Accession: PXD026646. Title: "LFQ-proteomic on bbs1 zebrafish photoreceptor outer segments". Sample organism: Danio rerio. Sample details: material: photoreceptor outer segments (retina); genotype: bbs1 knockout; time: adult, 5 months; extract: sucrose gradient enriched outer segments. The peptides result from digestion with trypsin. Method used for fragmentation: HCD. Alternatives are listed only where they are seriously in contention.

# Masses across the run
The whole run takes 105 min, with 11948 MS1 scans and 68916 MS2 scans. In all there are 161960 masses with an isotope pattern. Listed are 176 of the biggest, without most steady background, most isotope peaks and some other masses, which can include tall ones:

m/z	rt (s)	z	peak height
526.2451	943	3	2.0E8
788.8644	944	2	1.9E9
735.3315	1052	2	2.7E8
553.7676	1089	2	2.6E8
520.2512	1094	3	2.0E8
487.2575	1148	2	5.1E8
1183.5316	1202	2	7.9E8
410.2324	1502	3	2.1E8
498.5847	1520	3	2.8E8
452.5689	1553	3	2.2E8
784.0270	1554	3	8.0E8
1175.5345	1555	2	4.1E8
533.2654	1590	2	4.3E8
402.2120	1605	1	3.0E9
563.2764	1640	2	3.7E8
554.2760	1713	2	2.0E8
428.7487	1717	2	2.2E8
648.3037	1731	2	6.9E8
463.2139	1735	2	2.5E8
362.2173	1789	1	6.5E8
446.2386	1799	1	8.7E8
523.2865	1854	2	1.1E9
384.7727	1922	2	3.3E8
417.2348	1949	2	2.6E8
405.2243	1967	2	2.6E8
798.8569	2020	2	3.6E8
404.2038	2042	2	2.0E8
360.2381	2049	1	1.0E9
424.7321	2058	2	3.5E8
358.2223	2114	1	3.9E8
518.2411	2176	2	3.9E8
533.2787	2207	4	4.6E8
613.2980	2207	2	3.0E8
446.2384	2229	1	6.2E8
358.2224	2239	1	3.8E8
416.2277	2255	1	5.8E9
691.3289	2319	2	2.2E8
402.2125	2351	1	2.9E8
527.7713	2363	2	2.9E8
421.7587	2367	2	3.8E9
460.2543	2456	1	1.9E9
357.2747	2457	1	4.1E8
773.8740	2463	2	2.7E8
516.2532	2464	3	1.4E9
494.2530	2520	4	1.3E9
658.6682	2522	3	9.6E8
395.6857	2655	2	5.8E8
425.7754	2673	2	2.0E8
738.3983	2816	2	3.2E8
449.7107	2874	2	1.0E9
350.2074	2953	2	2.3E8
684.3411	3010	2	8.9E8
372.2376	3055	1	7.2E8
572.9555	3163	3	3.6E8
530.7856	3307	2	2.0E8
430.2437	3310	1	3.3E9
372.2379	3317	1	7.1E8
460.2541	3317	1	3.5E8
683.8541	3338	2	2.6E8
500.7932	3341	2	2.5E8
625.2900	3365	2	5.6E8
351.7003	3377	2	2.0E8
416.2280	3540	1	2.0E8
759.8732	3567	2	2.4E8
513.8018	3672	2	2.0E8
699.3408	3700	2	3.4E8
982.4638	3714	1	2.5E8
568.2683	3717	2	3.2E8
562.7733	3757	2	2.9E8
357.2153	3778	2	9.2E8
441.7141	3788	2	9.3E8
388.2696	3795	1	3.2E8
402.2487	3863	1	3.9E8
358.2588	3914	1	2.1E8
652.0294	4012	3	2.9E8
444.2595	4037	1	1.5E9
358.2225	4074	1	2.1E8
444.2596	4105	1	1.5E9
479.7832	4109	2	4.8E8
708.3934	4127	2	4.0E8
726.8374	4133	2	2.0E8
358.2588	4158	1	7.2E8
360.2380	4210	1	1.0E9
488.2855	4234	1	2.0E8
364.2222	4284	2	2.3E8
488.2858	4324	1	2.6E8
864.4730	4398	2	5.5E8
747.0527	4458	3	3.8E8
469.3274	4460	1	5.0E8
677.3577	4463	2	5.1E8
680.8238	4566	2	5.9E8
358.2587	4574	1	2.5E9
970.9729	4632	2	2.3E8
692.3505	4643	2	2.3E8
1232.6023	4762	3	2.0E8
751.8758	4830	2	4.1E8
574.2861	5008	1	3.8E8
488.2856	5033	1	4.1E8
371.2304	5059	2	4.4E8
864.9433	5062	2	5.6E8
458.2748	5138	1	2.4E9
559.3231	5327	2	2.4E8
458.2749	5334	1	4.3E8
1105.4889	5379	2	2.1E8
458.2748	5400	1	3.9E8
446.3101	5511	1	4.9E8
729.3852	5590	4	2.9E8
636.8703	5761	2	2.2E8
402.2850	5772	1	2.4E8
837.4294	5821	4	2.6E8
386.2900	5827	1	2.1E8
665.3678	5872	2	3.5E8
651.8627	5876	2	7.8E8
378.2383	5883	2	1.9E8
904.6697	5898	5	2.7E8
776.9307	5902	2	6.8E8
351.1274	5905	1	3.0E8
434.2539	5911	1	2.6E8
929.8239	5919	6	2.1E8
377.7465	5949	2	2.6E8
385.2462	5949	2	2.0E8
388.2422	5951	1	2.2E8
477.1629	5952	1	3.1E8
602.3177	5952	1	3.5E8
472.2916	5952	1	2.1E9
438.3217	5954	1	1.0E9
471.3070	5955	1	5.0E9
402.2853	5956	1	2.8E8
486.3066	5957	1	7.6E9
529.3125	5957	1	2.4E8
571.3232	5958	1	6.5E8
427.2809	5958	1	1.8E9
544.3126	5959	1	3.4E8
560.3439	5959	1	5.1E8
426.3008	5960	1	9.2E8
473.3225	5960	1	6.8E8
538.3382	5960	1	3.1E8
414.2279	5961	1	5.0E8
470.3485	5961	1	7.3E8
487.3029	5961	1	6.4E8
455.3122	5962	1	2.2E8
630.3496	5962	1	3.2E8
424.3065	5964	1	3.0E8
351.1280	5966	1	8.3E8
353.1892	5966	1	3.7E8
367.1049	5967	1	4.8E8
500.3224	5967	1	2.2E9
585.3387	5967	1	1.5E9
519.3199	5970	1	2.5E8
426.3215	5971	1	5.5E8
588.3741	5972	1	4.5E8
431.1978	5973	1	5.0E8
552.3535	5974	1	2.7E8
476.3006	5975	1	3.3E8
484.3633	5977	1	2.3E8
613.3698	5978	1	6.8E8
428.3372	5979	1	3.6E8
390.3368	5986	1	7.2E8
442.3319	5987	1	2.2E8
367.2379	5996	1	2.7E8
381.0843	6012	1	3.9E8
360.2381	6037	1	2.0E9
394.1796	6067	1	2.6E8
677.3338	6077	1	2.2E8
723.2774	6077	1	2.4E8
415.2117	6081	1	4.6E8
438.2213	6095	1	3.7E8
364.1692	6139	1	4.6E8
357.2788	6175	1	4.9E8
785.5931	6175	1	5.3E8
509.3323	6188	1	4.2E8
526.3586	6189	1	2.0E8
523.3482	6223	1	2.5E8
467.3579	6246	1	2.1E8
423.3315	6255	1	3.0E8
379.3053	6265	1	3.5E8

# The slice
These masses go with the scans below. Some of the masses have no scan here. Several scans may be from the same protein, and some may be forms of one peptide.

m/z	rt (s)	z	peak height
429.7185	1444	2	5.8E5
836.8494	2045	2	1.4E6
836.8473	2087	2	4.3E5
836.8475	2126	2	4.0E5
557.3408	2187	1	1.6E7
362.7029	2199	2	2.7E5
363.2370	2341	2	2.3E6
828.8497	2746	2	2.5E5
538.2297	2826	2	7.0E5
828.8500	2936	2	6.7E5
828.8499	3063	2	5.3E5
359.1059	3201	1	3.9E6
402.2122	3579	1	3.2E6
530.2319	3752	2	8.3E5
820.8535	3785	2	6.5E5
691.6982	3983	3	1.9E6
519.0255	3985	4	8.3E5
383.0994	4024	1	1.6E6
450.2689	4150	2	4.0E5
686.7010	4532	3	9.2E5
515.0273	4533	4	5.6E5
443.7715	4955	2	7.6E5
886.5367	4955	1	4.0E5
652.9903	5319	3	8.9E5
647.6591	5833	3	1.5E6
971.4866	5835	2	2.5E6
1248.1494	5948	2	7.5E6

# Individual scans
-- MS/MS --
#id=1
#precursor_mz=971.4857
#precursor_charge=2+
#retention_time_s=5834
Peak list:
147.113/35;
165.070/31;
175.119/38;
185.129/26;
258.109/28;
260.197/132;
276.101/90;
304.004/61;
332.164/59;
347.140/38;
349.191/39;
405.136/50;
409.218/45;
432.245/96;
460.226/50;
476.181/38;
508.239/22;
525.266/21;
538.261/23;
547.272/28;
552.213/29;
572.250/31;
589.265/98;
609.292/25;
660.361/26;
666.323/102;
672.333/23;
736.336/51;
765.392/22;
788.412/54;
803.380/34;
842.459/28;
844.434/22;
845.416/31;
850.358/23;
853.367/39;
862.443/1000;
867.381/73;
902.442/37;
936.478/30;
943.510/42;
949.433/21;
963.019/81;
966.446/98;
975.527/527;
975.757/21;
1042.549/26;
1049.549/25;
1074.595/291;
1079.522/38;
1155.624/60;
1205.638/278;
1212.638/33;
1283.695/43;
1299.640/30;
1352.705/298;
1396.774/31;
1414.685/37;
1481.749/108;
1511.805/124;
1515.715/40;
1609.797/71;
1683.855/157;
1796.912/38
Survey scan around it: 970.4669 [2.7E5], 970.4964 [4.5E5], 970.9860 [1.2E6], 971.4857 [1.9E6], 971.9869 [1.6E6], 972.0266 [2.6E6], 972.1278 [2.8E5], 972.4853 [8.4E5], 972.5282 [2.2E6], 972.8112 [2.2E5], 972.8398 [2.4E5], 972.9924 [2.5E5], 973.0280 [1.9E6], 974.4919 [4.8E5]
Interpretation: LAM(ox)QEFMVLPVGAESFR isolated at M+1 (confidence 0.99)
Assigned peaks:
175.12  y1
185.13  b2
258.11  int. QE
276.10  int. M(ox)Q
332.16  b3
347.14  int. AM(ox)Q
409.22  y3
460.23  b4
476.18  int. AM(ox)QE
525.27  b5-CH4SO
538.26  y4
552.21  int. M(ox)QEF
589.27  b5
609.29  y5
666.32  y6
672.33  b6-CH4SO
736.34  b6
765.39  y7
803.38  b7-CH4SO
844.43  y8-H2O
845.42  y8-NH3
850.36  b7-NH3
862.44  y8
867.38  b7
902.44  b8-CH4SO
966.45  b8
975.53  y9
1074.60  y10
1079.52  b9
1205.64  y11
1352.71  y12
1481.75  y13
1515.72  b14-NH3
1609.80  y14

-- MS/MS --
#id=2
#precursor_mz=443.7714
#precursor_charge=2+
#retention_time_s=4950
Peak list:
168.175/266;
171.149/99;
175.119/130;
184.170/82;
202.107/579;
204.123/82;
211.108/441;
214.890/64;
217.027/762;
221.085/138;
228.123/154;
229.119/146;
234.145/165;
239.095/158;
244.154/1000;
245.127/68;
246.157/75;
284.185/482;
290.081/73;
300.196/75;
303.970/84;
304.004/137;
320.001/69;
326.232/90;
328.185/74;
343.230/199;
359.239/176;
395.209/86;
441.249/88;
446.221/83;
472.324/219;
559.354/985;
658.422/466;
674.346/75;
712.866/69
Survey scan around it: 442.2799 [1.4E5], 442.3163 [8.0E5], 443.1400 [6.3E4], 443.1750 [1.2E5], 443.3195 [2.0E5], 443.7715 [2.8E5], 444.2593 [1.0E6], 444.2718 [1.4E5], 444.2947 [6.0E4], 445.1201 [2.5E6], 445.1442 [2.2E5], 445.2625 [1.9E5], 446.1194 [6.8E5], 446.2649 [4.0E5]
Interpretation: (ac)-SVVSIIAR (confidence 0.99)
Assigned peaks:
175.12  y1
211.11  b2-H2O
229.12  b2
246.16  y2
300.20  a3
328.19  b3
359.24  y3
472.32  y4
559.35  y5
658.42  y6

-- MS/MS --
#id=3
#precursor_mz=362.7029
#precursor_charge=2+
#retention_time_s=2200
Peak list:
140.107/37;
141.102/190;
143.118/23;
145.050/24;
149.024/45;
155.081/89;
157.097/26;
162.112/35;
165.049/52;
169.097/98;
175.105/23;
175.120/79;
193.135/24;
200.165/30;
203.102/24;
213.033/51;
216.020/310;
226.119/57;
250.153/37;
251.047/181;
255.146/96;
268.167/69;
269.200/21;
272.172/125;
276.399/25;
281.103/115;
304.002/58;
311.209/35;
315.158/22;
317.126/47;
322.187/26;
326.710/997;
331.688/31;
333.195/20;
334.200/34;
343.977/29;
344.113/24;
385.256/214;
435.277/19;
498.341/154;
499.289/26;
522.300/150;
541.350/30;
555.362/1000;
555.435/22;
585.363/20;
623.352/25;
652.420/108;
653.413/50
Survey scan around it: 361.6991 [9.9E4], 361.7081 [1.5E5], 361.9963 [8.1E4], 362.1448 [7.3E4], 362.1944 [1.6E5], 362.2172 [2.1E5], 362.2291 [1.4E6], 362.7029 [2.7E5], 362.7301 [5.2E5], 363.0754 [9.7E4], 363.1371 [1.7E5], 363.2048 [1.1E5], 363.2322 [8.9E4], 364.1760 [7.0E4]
Interpretation: none found

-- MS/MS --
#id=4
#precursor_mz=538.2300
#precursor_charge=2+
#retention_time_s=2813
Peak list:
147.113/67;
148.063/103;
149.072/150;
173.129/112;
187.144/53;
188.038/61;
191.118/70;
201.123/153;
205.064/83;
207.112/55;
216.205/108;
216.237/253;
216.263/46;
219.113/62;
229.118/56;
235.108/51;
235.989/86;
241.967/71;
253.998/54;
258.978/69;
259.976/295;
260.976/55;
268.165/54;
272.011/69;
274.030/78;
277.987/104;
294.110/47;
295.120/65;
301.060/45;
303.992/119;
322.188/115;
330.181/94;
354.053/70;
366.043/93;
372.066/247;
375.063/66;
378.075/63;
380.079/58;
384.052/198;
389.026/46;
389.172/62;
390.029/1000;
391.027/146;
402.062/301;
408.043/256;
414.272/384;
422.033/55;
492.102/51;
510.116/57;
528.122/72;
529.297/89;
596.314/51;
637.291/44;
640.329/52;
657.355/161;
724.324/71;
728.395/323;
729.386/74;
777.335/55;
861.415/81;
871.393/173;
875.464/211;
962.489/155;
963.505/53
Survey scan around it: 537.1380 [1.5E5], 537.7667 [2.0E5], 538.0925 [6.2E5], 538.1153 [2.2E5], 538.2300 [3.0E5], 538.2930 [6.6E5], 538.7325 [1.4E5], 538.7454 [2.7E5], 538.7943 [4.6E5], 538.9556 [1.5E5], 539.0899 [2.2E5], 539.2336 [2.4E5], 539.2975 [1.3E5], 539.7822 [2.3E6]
Interpretation: GM(ox)FSAEDFR (confidence 0.90)
Assigned peaks:
205.06  b2
322.19  y2
637.29  y5
724.32  y6
871.39  y7
Likely interfering peptide: LSFAQDPAVK, 2+, precursor 538.29. Ions: y1 147.11, b2 201.12, y4 414.27, y5 529.30, y6 657.36, y7 728.40, y8 875.46, y9 962.49

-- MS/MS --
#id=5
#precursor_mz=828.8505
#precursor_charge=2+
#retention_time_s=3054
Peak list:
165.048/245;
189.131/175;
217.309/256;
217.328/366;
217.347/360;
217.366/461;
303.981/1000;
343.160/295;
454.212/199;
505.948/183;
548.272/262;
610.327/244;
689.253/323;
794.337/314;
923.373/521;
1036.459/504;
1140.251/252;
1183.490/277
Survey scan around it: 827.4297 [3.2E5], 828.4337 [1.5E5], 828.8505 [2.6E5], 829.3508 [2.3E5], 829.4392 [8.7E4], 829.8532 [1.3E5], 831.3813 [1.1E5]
Interpretation: LDNMM(ox)IEMDGTENK (confidence 0.85) or other (confidence 0.15)
Assigned peaks:
343.16  b3
548.27  y5
794.34  y7
923.37  y8
1036.46  y9
1183.49  y10

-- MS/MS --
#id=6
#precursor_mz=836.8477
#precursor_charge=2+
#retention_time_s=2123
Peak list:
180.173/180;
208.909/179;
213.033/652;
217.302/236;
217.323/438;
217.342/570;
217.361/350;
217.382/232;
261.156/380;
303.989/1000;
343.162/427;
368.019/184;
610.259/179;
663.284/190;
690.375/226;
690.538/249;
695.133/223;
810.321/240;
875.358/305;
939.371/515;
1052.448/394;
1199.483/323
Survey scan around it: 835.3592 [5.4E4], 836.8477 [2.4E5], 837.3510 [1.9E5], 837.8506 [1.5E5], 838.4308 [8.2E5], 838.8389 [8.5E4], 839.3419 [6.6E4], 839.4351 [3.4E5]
Compared with scan 5, this peptide measures about 15.99 Da heavier. Shared peaks include that scan's b3. Shifted by that mass: that scan's y7 to 810.32, y8 to 939.37, y9 to 1052.45, y10 to 1199.48.
Interpretation: LDNMM(ox)IEM(ox)DGTENK (confidence 0.98)
Assigned peaks:
261.16  y2
343.16  b3
663.28  y6
810.32  y7
939.37  y8
1052.45  y9
1199.48  y10

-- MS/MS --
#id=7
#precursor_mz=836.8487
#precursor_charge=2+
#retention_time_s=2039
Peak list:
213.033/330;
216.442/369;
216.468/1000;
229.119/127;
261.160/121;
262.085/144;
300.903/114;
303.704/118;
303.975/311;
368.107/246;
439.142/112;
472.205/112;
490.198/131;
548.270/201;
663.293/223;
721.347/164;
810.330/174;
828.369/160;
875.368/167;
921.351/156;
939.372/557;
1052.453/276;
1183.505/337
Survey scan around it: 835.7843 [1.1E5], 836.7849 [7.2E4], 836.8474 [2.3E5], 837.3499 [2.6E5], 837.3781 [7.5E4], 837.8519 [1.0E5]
Same precursor as scan 6. A modification may sit on another residue here, which would move the fragments between the two sites. Recurring here: that scan's y2, y6, y7, y8 and y9.
Interpretation: LDNM(ox)MIEM(ox)DGTENK (confidence 0.99)
Assigned peaks:
229.12  b2
261.16  y2
262.09  int. NM(ox)
490.20  b4
548.27  y5
663.29  y6
810.33  y7
921.35  y8-H2O
939.37  y8
1052.45  y9
1183.51  y10

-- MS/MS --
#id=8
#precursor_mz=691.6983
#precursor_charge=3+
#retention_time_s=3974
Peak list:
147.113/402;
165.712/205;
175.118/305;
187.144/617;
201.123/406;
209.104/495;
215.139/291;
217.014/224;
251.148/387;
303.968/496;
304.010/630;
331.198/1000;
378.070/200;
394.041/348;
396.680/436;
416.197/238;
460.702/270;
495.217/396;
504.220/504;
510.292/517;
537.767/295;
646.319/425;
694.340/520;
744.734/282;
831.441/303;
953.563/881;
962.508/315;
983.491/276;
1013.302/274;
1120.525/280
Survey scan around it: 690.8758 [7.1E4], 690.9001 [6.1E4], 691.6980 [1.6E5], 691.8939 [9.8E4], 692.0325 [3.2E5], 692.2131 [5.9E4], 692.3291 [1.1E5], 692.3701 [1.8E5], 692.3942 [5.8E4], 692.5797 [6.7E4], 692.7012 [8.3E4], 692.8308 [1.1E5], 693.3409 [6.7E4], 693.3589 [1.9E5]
Interpretation: HAIDAHM(ox)QSIPAVLEIPSK (confidence 0.90)
Assigned peaks:
147.11  y1
201.12  int. SI
209.10  b2
331.20  y3
396.68  b7++
460.70  b8++
495.22  b9-H2O++
504.22  b9++
510.29  int. PAVLE
694.34  b13++
953.56  y9
1120.53  b10

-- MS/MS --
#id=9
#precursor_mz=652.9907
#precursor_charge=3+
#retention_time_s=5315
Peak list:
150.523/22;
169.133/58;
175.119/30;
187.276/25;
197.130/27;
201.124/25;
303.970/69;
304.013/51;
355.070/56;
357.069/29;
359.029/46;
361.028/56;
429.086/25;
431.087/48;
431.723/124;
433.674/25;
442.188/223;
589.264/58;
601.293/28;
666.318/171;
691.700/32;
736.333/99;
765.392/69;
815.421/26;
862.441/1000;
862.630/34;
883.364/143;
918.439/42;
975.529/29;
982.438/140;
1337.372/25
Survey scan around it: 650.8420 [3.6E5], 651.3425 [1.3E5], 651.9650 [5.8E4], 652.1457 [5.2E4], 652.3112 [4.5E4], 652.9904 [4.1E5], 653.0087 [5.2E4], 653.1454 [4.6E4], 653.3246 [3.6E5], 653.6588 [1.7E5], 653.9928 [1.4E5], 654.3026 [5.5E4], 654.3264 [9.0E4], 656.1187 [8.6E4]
Interpretation: LAM(ox)QEFM(ox)VLPVGAESFR (confidence 0.99)
Assigned peaks:
169.13  int. PV-CO
175.12  y1
197.13  int. PV
431.72  y8++
589.26  b5
666.32  y6
736.33  b6
765.39  y7
862.44  y8
883.36  b7
918.44  b8-CH4SO
975.53  y9
982.44  b8

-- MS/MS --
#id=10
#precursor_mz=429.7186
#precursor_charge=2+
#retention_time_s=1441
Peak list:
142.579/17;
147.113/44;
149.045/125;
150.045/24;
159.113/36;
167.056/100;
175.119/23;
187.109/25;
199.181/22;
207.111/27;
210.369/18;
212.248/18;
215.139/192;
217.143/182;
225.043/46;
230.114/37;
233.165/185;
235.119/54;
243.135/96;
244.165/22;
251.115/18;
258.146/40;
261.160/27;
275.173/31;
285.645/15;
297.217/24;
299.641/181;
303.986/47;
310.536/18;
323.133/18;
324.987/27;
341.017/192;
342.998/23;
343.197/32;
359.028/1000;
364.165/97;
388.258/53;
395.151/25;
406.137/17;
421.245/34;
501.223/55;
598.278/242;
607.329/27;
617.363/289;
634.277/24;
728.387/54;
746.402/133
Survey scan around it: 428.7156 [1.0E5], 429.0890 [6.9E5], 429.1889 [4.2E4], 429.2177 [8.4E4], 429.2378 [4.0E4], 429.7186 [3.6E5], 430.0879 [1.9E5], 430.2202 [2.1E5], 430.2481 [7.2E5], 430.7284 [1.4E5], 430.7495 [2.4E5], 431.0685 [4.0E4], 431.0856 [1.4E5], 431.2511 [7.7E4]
Interpretation: LFPHC(cam)GK (confidence 0.40) or other (confidence 0.60)
Assigned peaks:
147.11  y1
187.11  y2-NH3
233.17  a2
251.12  y4++
261.16  b2
299.64  y5++
364.17  y3
395.15  int. PHC(cam)
501.22  y4
598.28  y5

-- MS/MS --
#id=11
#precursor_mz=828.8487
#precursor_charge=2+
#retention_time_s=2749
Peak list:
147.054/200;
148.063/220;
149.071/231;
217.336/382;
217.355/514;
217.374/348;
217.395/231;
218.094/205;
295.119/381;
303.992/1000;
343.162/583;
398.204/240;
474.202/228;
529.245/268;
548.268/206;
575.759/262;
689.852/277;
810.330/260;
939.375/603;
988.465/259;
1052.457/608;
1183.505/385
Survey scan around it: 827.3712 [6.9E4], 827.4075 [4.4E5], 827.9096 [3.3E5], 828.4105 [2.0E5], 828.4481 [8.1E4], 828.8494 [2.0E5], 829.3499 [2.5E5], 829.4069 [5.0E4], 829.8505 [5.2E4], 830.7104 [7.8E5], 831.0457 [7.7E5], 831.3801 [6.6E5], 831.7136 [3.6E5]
Same precursor as scan 5, but 5 min earlier. A modification may sit on another residue here, which would move the fragments between the two sites. Recurring here: scan 5's b3, y5 and y10.
Interpretation: LDNMMIEM(ox)DGTENK (confidence 0.90)
Assigned peaks:
343.16  b3
474.20  b4
548.27  y5
810.33  y7
939.38  y8
988.47  y9-CH4SO
1052.46  y9
1183.51  y10

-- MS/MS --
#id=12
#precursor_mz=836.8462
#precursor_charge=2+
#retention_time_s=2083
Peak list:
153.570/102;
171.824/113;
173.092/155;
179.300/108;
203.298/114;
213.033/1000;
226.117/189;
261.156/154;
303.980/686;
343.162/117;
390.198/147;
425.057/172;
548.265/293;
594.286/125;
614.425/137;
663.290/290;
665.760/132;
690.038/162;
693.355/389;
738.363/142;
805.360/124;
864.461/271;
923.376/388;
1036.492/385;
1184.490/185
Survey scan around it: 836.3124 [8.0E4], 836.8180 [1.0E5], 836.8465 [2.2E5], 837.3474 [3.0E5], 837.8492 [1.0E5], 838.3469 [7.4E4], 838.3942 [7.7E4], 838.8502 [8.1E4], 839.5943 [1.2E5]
The same precursor as scan 6. A modification may sit on another residue here, which would move the fragments between the two sites. The peaks in common include scan 6's b3, y2 and y6.
Interpretation: LDNM(ox)M(ox)IEMDGTENK (confidence 0.90)
Assigned peaks:
261.16  y2
343.16  b3
390.20  y3
548.27  y5
663.29  y6
665.76  y11++
923.38  y8

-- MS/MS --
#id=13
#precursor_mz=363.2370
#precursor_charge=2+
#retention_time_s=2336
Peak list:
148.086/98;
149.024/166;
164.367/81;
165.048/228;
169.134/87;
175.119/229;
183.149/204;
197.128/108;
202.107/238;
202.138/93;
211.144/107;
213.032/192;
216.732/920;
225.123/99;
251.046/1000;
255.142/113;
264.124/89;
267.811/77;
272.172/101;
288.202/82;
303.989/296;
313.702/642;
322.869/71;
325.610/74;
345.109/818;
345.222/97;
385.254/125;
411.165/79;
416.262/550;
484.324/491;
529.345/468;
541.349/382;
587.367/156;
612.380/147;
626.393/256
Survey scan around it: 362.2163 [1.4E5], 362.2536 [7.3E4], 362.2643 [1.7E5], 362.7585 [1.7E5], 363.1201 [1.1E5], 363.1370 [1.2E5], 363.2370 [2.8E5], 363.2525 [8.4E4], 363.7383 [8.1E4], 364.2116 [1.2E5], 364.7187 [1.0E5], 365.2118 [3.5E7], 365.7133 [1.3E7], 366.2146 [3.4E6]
Interpretation: VPIAGLR (confidence 0.95)
Assigned peaks:
169.13  a2
175.12  y1
197.13  b2
288.20  y2
313.70  y6++
345.22  y3
416.26  y4
529.35  y5
626.39  y6

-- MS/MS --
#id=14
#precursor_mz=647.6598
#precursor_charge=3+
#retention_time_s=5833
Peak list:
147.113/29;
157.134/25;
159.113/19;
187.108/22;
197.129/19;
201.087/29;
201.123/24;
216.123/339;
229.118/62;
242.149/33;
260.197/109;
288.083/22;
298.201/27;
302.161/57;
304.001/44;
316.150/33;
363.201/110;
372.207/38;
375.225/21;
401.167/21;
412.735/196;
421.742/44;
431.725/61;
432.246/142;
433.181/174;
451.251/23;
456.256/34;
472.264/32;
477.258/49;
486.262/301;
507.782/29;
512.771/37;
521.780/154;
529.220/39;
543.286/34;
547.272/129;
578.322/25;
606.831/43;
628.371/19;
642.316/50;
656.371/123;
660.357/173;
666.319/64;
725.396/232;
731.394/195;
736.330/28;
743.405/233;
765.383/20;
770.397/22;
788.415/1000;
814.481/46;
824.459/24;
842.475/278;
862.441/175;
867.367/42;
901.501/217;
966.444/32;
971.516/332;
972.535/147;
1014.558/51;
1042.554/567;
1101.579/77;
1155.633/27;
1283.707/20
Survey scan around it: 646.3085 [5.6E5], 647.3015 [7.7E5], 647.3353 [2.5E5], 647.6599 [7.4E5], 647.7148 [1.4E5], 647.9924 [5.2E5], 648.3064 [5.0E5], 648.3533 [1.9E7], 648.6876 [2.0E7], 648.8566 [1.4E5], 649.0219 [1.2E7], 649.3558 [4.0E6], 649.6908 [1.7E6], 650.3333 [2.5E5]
Relative to scan 9, the neutral mass is about 15.99 Da lighter. The peaks in common include that scan's b6, y6, y7, y8 and y8++. Shifted by that mass: scan 9's b7 to 867.37, b8 to 966.44.
Interpretation: LAM(ox)QEFMVLPVGAESFR (confidence 0.80) or LAMQEFM(ox)VLPVGAESFR (confidence 0.10)
Same sequence; the site is what is uncertain.
Assigned peaks (first sequence):
157.13  a2
431.73  y8++
666.32  y6
736.33  b6
765.38  y7
862.44  y8
867.37  b7
966.44  b8
Likely interfering peptide: RGIESLSVEALGALDGDLK, 3+, precursor 648.35. Ions: y1 147.11, y2 260.20, y3 375.23, y4 432.25, b4 456.26, b5 543.29, y5 547.27, b6 656.37, y6 660.36, y7 731.39, b7 743.41, y8 788.42, b8 842.48, y9 901.50, b9 971.52, y10 972.54, b10 1042.55, y11 1101.58, b11 1155.63

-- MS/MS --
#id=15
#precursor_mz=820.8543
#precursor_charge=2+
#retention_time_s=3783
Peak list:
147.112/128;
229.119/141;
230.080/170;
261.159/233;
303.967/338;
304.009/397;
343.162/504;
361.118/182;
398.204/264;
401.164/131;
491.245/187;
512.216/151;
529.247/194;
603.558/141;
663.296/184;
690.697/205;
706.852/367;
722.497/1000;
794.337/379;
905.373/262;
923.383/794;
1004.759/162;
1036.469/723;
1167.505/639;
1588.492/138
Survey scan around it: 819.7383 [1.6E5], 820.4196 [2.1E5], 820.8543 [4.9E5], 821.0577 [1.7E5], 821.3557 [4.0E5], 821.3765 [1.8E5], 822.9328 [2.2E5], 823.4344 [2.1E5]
Against scan 11, the neutral mass is about 15.99 Da lighter. The peaks in common include that scan's b3. Moved by the same mass: scan 11's y7 to 794.34, y8 to 923.38, y9 to 1036.47, y10 to 1167.51.
Interpretation: LDNMMIEMDGTENK (confidence 0.99)
Assigned peaks:
147.11  y1
229.12  b2
230.08  int. DN
261.16  y2
343.16  b3
361.12  int. DNM
491.25  y4
663.30  y6
794.34  y7
905.37  y8-H2O
923.38  y8
1036.47  y9
1167.51  y10

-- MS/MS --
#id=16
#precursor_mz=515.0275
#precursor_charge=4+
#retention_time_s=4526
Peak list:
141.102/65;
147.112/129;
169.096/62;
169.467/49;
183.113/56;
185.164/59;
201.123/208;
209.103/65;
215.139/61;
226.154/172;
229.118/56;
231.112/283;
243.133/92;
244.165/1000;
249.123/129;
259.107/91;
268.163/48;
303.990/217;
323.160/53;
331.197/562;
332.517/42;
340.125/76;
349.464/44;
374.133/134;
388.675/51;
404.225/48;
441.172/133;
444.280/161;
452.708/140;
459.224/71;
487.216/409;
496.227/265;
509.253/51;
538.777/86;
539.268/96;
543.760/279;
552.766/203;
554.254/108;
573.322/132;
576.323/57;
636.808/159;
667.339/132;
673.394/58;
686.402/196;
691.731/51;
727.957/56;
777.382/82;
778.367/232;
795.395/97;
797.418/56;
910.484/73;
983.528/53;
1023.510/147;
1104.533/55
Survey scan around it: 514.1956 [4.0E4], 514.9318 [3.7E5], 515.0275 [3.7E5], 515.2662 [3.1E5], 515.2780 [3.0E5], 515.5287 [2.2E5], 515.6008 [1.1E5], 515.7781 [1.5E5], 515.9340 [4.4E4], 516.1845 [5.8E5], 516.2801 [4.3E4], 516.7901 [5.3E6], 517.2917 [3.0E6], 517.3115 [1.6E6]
Against scan 8, the neutral mass is about 15.99 Da lighter. Recurring here: that scan's b2, y1 and y3. Shifted by that mass, divided by the ion's charge: that scan's b7++ to 388.68, b8++ to 452.71, b9++ to 496.23, b10 to 1104.53.
Interpretation: HAIDAHMQSIPAVLEIPSK (confidence 0.95)
Assigned peaks:
147.11  y1
209.10  b2
268.16  int. PAV
323.16  b6++
331.20  y3
388.68  b7++
444.28  y4
452.71  b8++
487.22  b9-H2O++
496.23  b9++
543.76  b10-H2O++
552.77  b10++
573.32  y5
636.81  b12++
686.40  y6
1104.53  b10

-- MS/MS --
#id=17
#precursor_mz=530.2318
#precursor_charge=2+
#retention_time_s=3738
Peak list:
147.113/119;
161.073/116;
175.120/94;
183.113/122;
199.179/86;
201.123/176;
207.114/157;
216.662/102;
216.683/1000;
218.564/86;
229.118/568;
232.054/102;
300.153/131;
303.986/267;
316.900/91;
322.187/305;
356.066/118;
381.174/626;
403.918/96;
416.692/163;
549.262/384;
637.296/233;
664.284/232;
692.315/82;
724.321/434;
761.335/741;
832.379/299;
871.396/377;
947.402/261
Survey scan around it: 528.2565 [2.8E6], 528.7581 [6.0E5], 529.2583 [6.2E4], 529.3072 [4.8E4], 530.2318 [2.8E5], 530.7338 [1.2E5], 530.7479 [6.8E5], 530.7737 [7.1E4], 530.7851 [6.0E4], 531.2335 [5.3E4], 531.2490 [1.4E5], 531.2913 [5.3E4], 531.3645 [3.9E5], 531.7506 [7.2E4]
Compared with scan 4, this peptide measures about 16.00 Da lighter. Shared peaks include scan 4's y2, y5, y6 and y7.
Interpretation: GMFSAEDFR (confidence 0.99)
Assigned peaks:
161.07  a2
175.12  y1
322.19  y2
637.30  y5
724.32  y6
871.40  y7
Likely interfering peptide: LDAPDWMGR, 2+, precursor 530.75. Ions: b2 229.12, y4 549.26, y5 664.28, y7 832.38, y8 947.40

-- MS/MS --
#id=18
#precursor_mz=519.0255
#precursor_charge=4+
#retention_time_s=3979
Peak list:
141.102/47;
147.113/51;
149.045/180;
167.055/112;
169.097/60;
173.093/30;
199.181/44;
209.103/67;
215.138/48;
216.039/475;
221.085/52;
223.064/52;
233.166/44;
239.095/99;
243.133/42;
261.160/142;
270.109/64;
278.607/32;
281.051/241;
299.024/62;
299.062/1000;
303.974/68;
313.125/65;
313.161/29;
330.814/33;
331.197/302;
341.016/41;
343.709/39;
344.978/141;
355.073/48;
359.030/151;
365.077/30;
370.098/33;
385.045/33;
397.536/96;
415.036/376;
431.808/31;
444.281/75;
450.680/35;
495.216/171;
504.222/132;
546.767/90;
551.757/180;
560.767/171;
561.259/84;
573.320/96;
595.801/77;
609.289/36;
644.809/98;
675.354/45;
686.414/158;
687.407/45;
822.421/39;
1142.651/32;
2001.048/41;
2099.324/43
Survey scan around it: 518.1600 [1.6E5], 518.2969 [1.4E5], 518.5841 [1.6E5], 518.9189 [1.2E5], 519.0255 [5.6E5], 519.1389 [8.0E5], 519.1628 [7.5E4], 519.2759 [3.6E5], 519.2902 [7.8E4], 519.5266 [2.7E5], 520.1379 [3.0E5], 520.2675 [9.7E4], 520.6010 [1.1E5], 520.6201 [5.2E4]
The same neutral mass as scan 8, in a different charge state and at about the same time. The peaks in common include that scan's b2, b9++, y1 and y3.
Interpretation: HAIDAHM(ox)QSIPAVLEIPSK (confidence 0.99)
Assigned peaks:
147.11  y1
209.10  b2
331.20  y3
343.71  y6++
444.28  y4
495.22  b9-H2O++
504.22  b9++
551.76  b10-H2O++
560.77  b10++
573.32  y5
609.29  b11++
644.81  b12++
686.41  y6

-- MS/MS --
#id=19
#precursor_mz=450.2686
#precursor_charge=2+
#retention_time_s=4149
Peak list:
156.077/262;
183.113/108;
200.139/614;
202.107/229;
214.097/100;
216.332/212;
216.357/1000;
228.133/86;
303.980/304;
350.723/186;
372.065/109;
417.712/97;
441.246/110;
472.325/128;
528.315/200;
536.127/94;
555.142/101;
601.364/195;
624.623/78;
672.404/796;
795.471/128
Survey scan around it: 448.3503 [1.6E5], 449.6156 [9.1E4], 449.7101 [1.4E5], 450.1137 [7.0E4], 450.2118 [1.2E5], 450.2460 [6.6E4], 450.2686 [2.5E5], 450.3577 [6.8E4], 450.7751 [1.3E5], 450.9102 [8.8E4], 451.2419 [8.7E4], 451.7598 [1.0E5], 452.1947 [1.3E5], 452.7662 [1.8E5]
Interpretation: NLAEALLR (confidence 0.90)
Assigned peaks:
200.14  a2
228.13  b2
472.33  y4
601.36  y5
672.40  y6

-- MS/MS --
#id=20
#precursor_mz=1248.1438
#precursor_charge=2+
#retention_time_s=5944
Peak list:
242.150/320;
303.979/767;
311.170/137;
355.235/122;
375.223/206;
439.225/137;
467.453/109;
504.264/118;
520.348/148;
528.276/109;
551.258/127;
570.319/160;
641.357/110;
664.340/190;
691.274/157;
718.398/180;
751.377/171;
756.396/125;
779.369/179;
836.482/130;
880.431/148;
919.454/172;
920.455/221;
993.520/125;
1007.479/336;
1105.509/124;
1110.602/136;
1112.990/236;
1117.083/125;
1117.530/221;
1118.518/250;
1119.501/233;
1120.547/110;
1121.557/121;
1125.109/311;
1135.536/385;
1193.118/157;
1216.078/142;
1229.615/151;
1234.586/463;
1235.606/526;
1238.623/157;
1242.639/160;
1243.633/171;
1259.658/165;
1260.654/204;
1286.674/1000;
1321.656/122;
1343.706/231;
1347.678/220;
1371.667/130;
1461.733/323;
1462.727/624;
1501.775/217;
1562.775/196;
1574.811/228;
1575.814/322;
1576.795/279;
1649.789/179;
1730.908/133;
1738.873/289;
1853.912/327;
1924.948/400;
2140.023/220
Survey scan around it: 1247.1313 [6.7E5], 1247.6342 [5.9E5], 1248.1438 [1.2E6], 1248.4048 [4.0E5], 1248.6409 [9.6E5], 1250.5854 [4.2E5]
Interpretation: AGILSQADYLN(deam)LVQC(cam)ETLEDLK isolated at M+1 (confidence 0.85) or AGILSQADYLNLVQC(cam)ETLEDLK isolated at M+2 (confidence 0.05)
Deamidation and a 13C precursor both add about 1 Da.
Assigned peaks (first sequence):
242.15  b3
355.24  b4
375.22  y3
504.26  y4
570.32  b6
641.36  b7
718.40  y6
756.40  b8
919.45  b9
920.46  b9 isotope
1007.48  y8
1117.53  y9-H2O
1118.52  y9-NH3
1135.54  y9
1234.59  y10
1238.62  prec-H2O++
1242.64  b12-H2O
1243.63  b12-NH3
1260.65  b12
1347.68  y11
1462.73  y12
1575.81  y13
1738.87  y14
1853.91  y15
1924.95  y16
2140.02  y18

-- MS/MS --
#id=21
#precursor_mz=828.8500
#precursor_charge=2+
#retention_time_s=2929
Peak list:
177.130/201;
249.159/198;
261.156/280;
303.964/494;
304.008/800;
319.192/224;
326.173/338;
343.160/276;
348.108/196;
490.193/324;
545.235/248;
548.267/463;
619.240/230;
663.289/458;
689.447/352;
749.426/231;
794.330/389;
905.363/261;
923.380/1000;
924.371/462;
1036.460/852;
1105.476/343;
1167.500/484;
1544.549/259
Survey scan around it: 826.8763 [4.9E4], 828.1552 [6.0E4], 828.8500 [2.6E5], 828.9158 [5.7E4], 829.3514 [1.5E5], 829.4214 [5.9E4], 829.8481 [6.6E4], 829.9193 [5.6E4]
Same precursor as scan 5, but 2 min earlier. A modification may sit on another residue here, which would move the fragments between the two sites. Recurring here: scan 5's b3, y5, y7, y8 and y9.
Interpretation: LDNM(ox)MIEMDGTENK (confidence 0.99)
Assigned peaks:
261.16  y2
343.16  b3
490.19  b4
548.27  y5
663.29  y6
794.33  y7
905.36  y8-H2O
923.38  y8
1036.46  y9
1167.50  y10

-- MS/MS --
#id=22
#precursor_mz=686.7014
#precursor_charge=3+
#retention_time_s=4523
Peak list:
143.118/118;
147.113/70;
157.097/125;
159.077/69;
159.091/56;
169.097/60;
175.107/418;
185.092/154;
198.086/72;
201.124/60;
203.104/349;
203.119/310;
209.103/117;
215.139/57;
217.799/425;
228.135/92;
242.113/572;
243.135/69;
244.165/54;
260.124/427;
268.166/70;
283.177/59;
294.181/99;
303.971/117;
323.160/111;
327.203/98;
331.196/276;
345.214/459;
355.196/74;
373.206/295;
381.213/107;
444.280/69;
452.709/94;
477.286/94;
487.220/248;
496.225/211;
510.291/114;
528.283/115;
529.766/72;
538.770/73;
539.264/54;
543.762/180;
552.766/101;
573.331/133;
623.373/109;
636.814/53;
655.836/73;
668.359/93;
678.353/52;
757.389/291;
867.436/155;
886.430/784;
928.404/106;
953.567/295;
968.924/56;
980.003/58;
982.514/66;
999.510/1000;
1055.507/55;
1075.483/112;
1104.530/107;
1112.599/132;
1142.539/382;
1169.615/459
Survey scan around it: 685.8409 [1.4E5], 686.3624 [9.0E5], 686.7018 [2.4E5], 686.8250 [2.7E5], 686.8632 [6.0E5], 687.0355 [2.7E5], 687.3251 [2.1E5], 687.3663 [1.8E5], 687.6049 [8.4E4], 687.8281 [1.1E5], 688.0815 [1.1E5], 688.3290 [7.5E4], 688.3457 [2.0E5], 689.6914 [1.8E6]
Interpretation: HAIDAHMQSIPAVLEIPSK isolated at M+1 (confidence 0.99)
Assigned peaks:
147.11  y1
157.10  y3-H2O++
209.10  b2
323.16  b6++
331.20  y3
444.28  y4
452.71  b8++
477.29  y9++
487.22  b9-H2O++
496.23  b9++
543.76  b10-H2O++
552.77  b10++
573.33  y5
636.81  b12++
953.57  y9
1104.53  b10

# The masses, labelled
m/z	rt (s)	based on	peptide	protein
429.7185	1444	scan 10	LFPHC(cam)GK (only a guess)	atp6v0d1, if the peptide is right
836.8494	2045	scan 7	LDNM(ox)MIEM(ox)DGTENK	eno2
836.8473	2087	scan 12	LDNM(ox)M(ox)IEMDGTENK	eno2
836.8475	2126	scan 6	LDNMM(ox)IEM(ox)DGTENK	eno2
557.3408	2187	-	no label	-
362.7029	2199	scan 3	no label	-
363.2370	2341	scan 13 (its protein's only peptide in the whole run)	VPIAGLR	gapvd1 (rests on one peptide)
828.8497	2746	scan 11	LDNMMIEM(ox)DGTENK	eno2
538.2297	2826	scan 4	GM(ox)FSAEDFR	atp6v1f
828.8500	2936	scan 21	LDNM(ox)MIEMDGTENK	eno2
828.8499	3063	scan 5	LDNMM(ox)IEMDGTENK	eno2
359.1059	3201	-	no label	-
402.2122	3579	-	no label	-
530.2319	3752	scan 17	GMFSAEDFR	atp6v1f
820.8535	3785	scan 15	LDNMMIEMDGTENK	eno2
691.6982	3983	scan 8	HAIDAHM(ox)QSIPAVLEIPSK	atp6v1f
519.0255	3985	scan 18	HAIDAHM(ox)QSIPAVLEIPSK	atp6v1f
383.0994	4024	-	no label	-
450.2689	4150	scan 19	NLAEALLR	yme1l1b
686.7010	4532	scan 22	HAIDAHMQSIPAVLEIPSK isolated at M+1	atp6v1f
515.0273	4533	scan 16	HAIDAHMQSIPAVLEIPSK	atp6v1f
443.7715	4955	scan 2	(ac)-SVVSIIAR	eno2
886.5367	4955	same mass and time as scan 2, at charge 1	(ac)-SVVSIIAR	eno2
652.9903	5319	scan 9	LAM(ox)QEFM(ox)VLPVGAESFR	eno2
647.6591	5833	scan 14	LAM(ox)QEFMVLPVGAESFR (site uncertain)	eno2
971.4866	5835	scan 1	LAM(ox)QEFMVLPVGAESFR isolated at M+1	eno2
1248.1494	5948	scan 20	AGILSQADYLN(deam)LVQC(cam)ETLEDLK isolated at M+1	atp6v0d1

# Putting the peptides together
- Scans 1, 2, 5, 6, 7, 9, 11, 12, 14, 15 and 21: 3 peptides of phosphopyruvate hydratase (eno2, Q6GQM9). These scans cover residues 2-9, 90-103 and 163-179 of its 434 residues.
- Scans 4, 8, 16, 17, 18 and 22: 2 peptides of V-type proton ATPase subunit F (atp6v1f, Q6DRK0). These scans cover residues 76-94 and 111-119 of its 119 residues.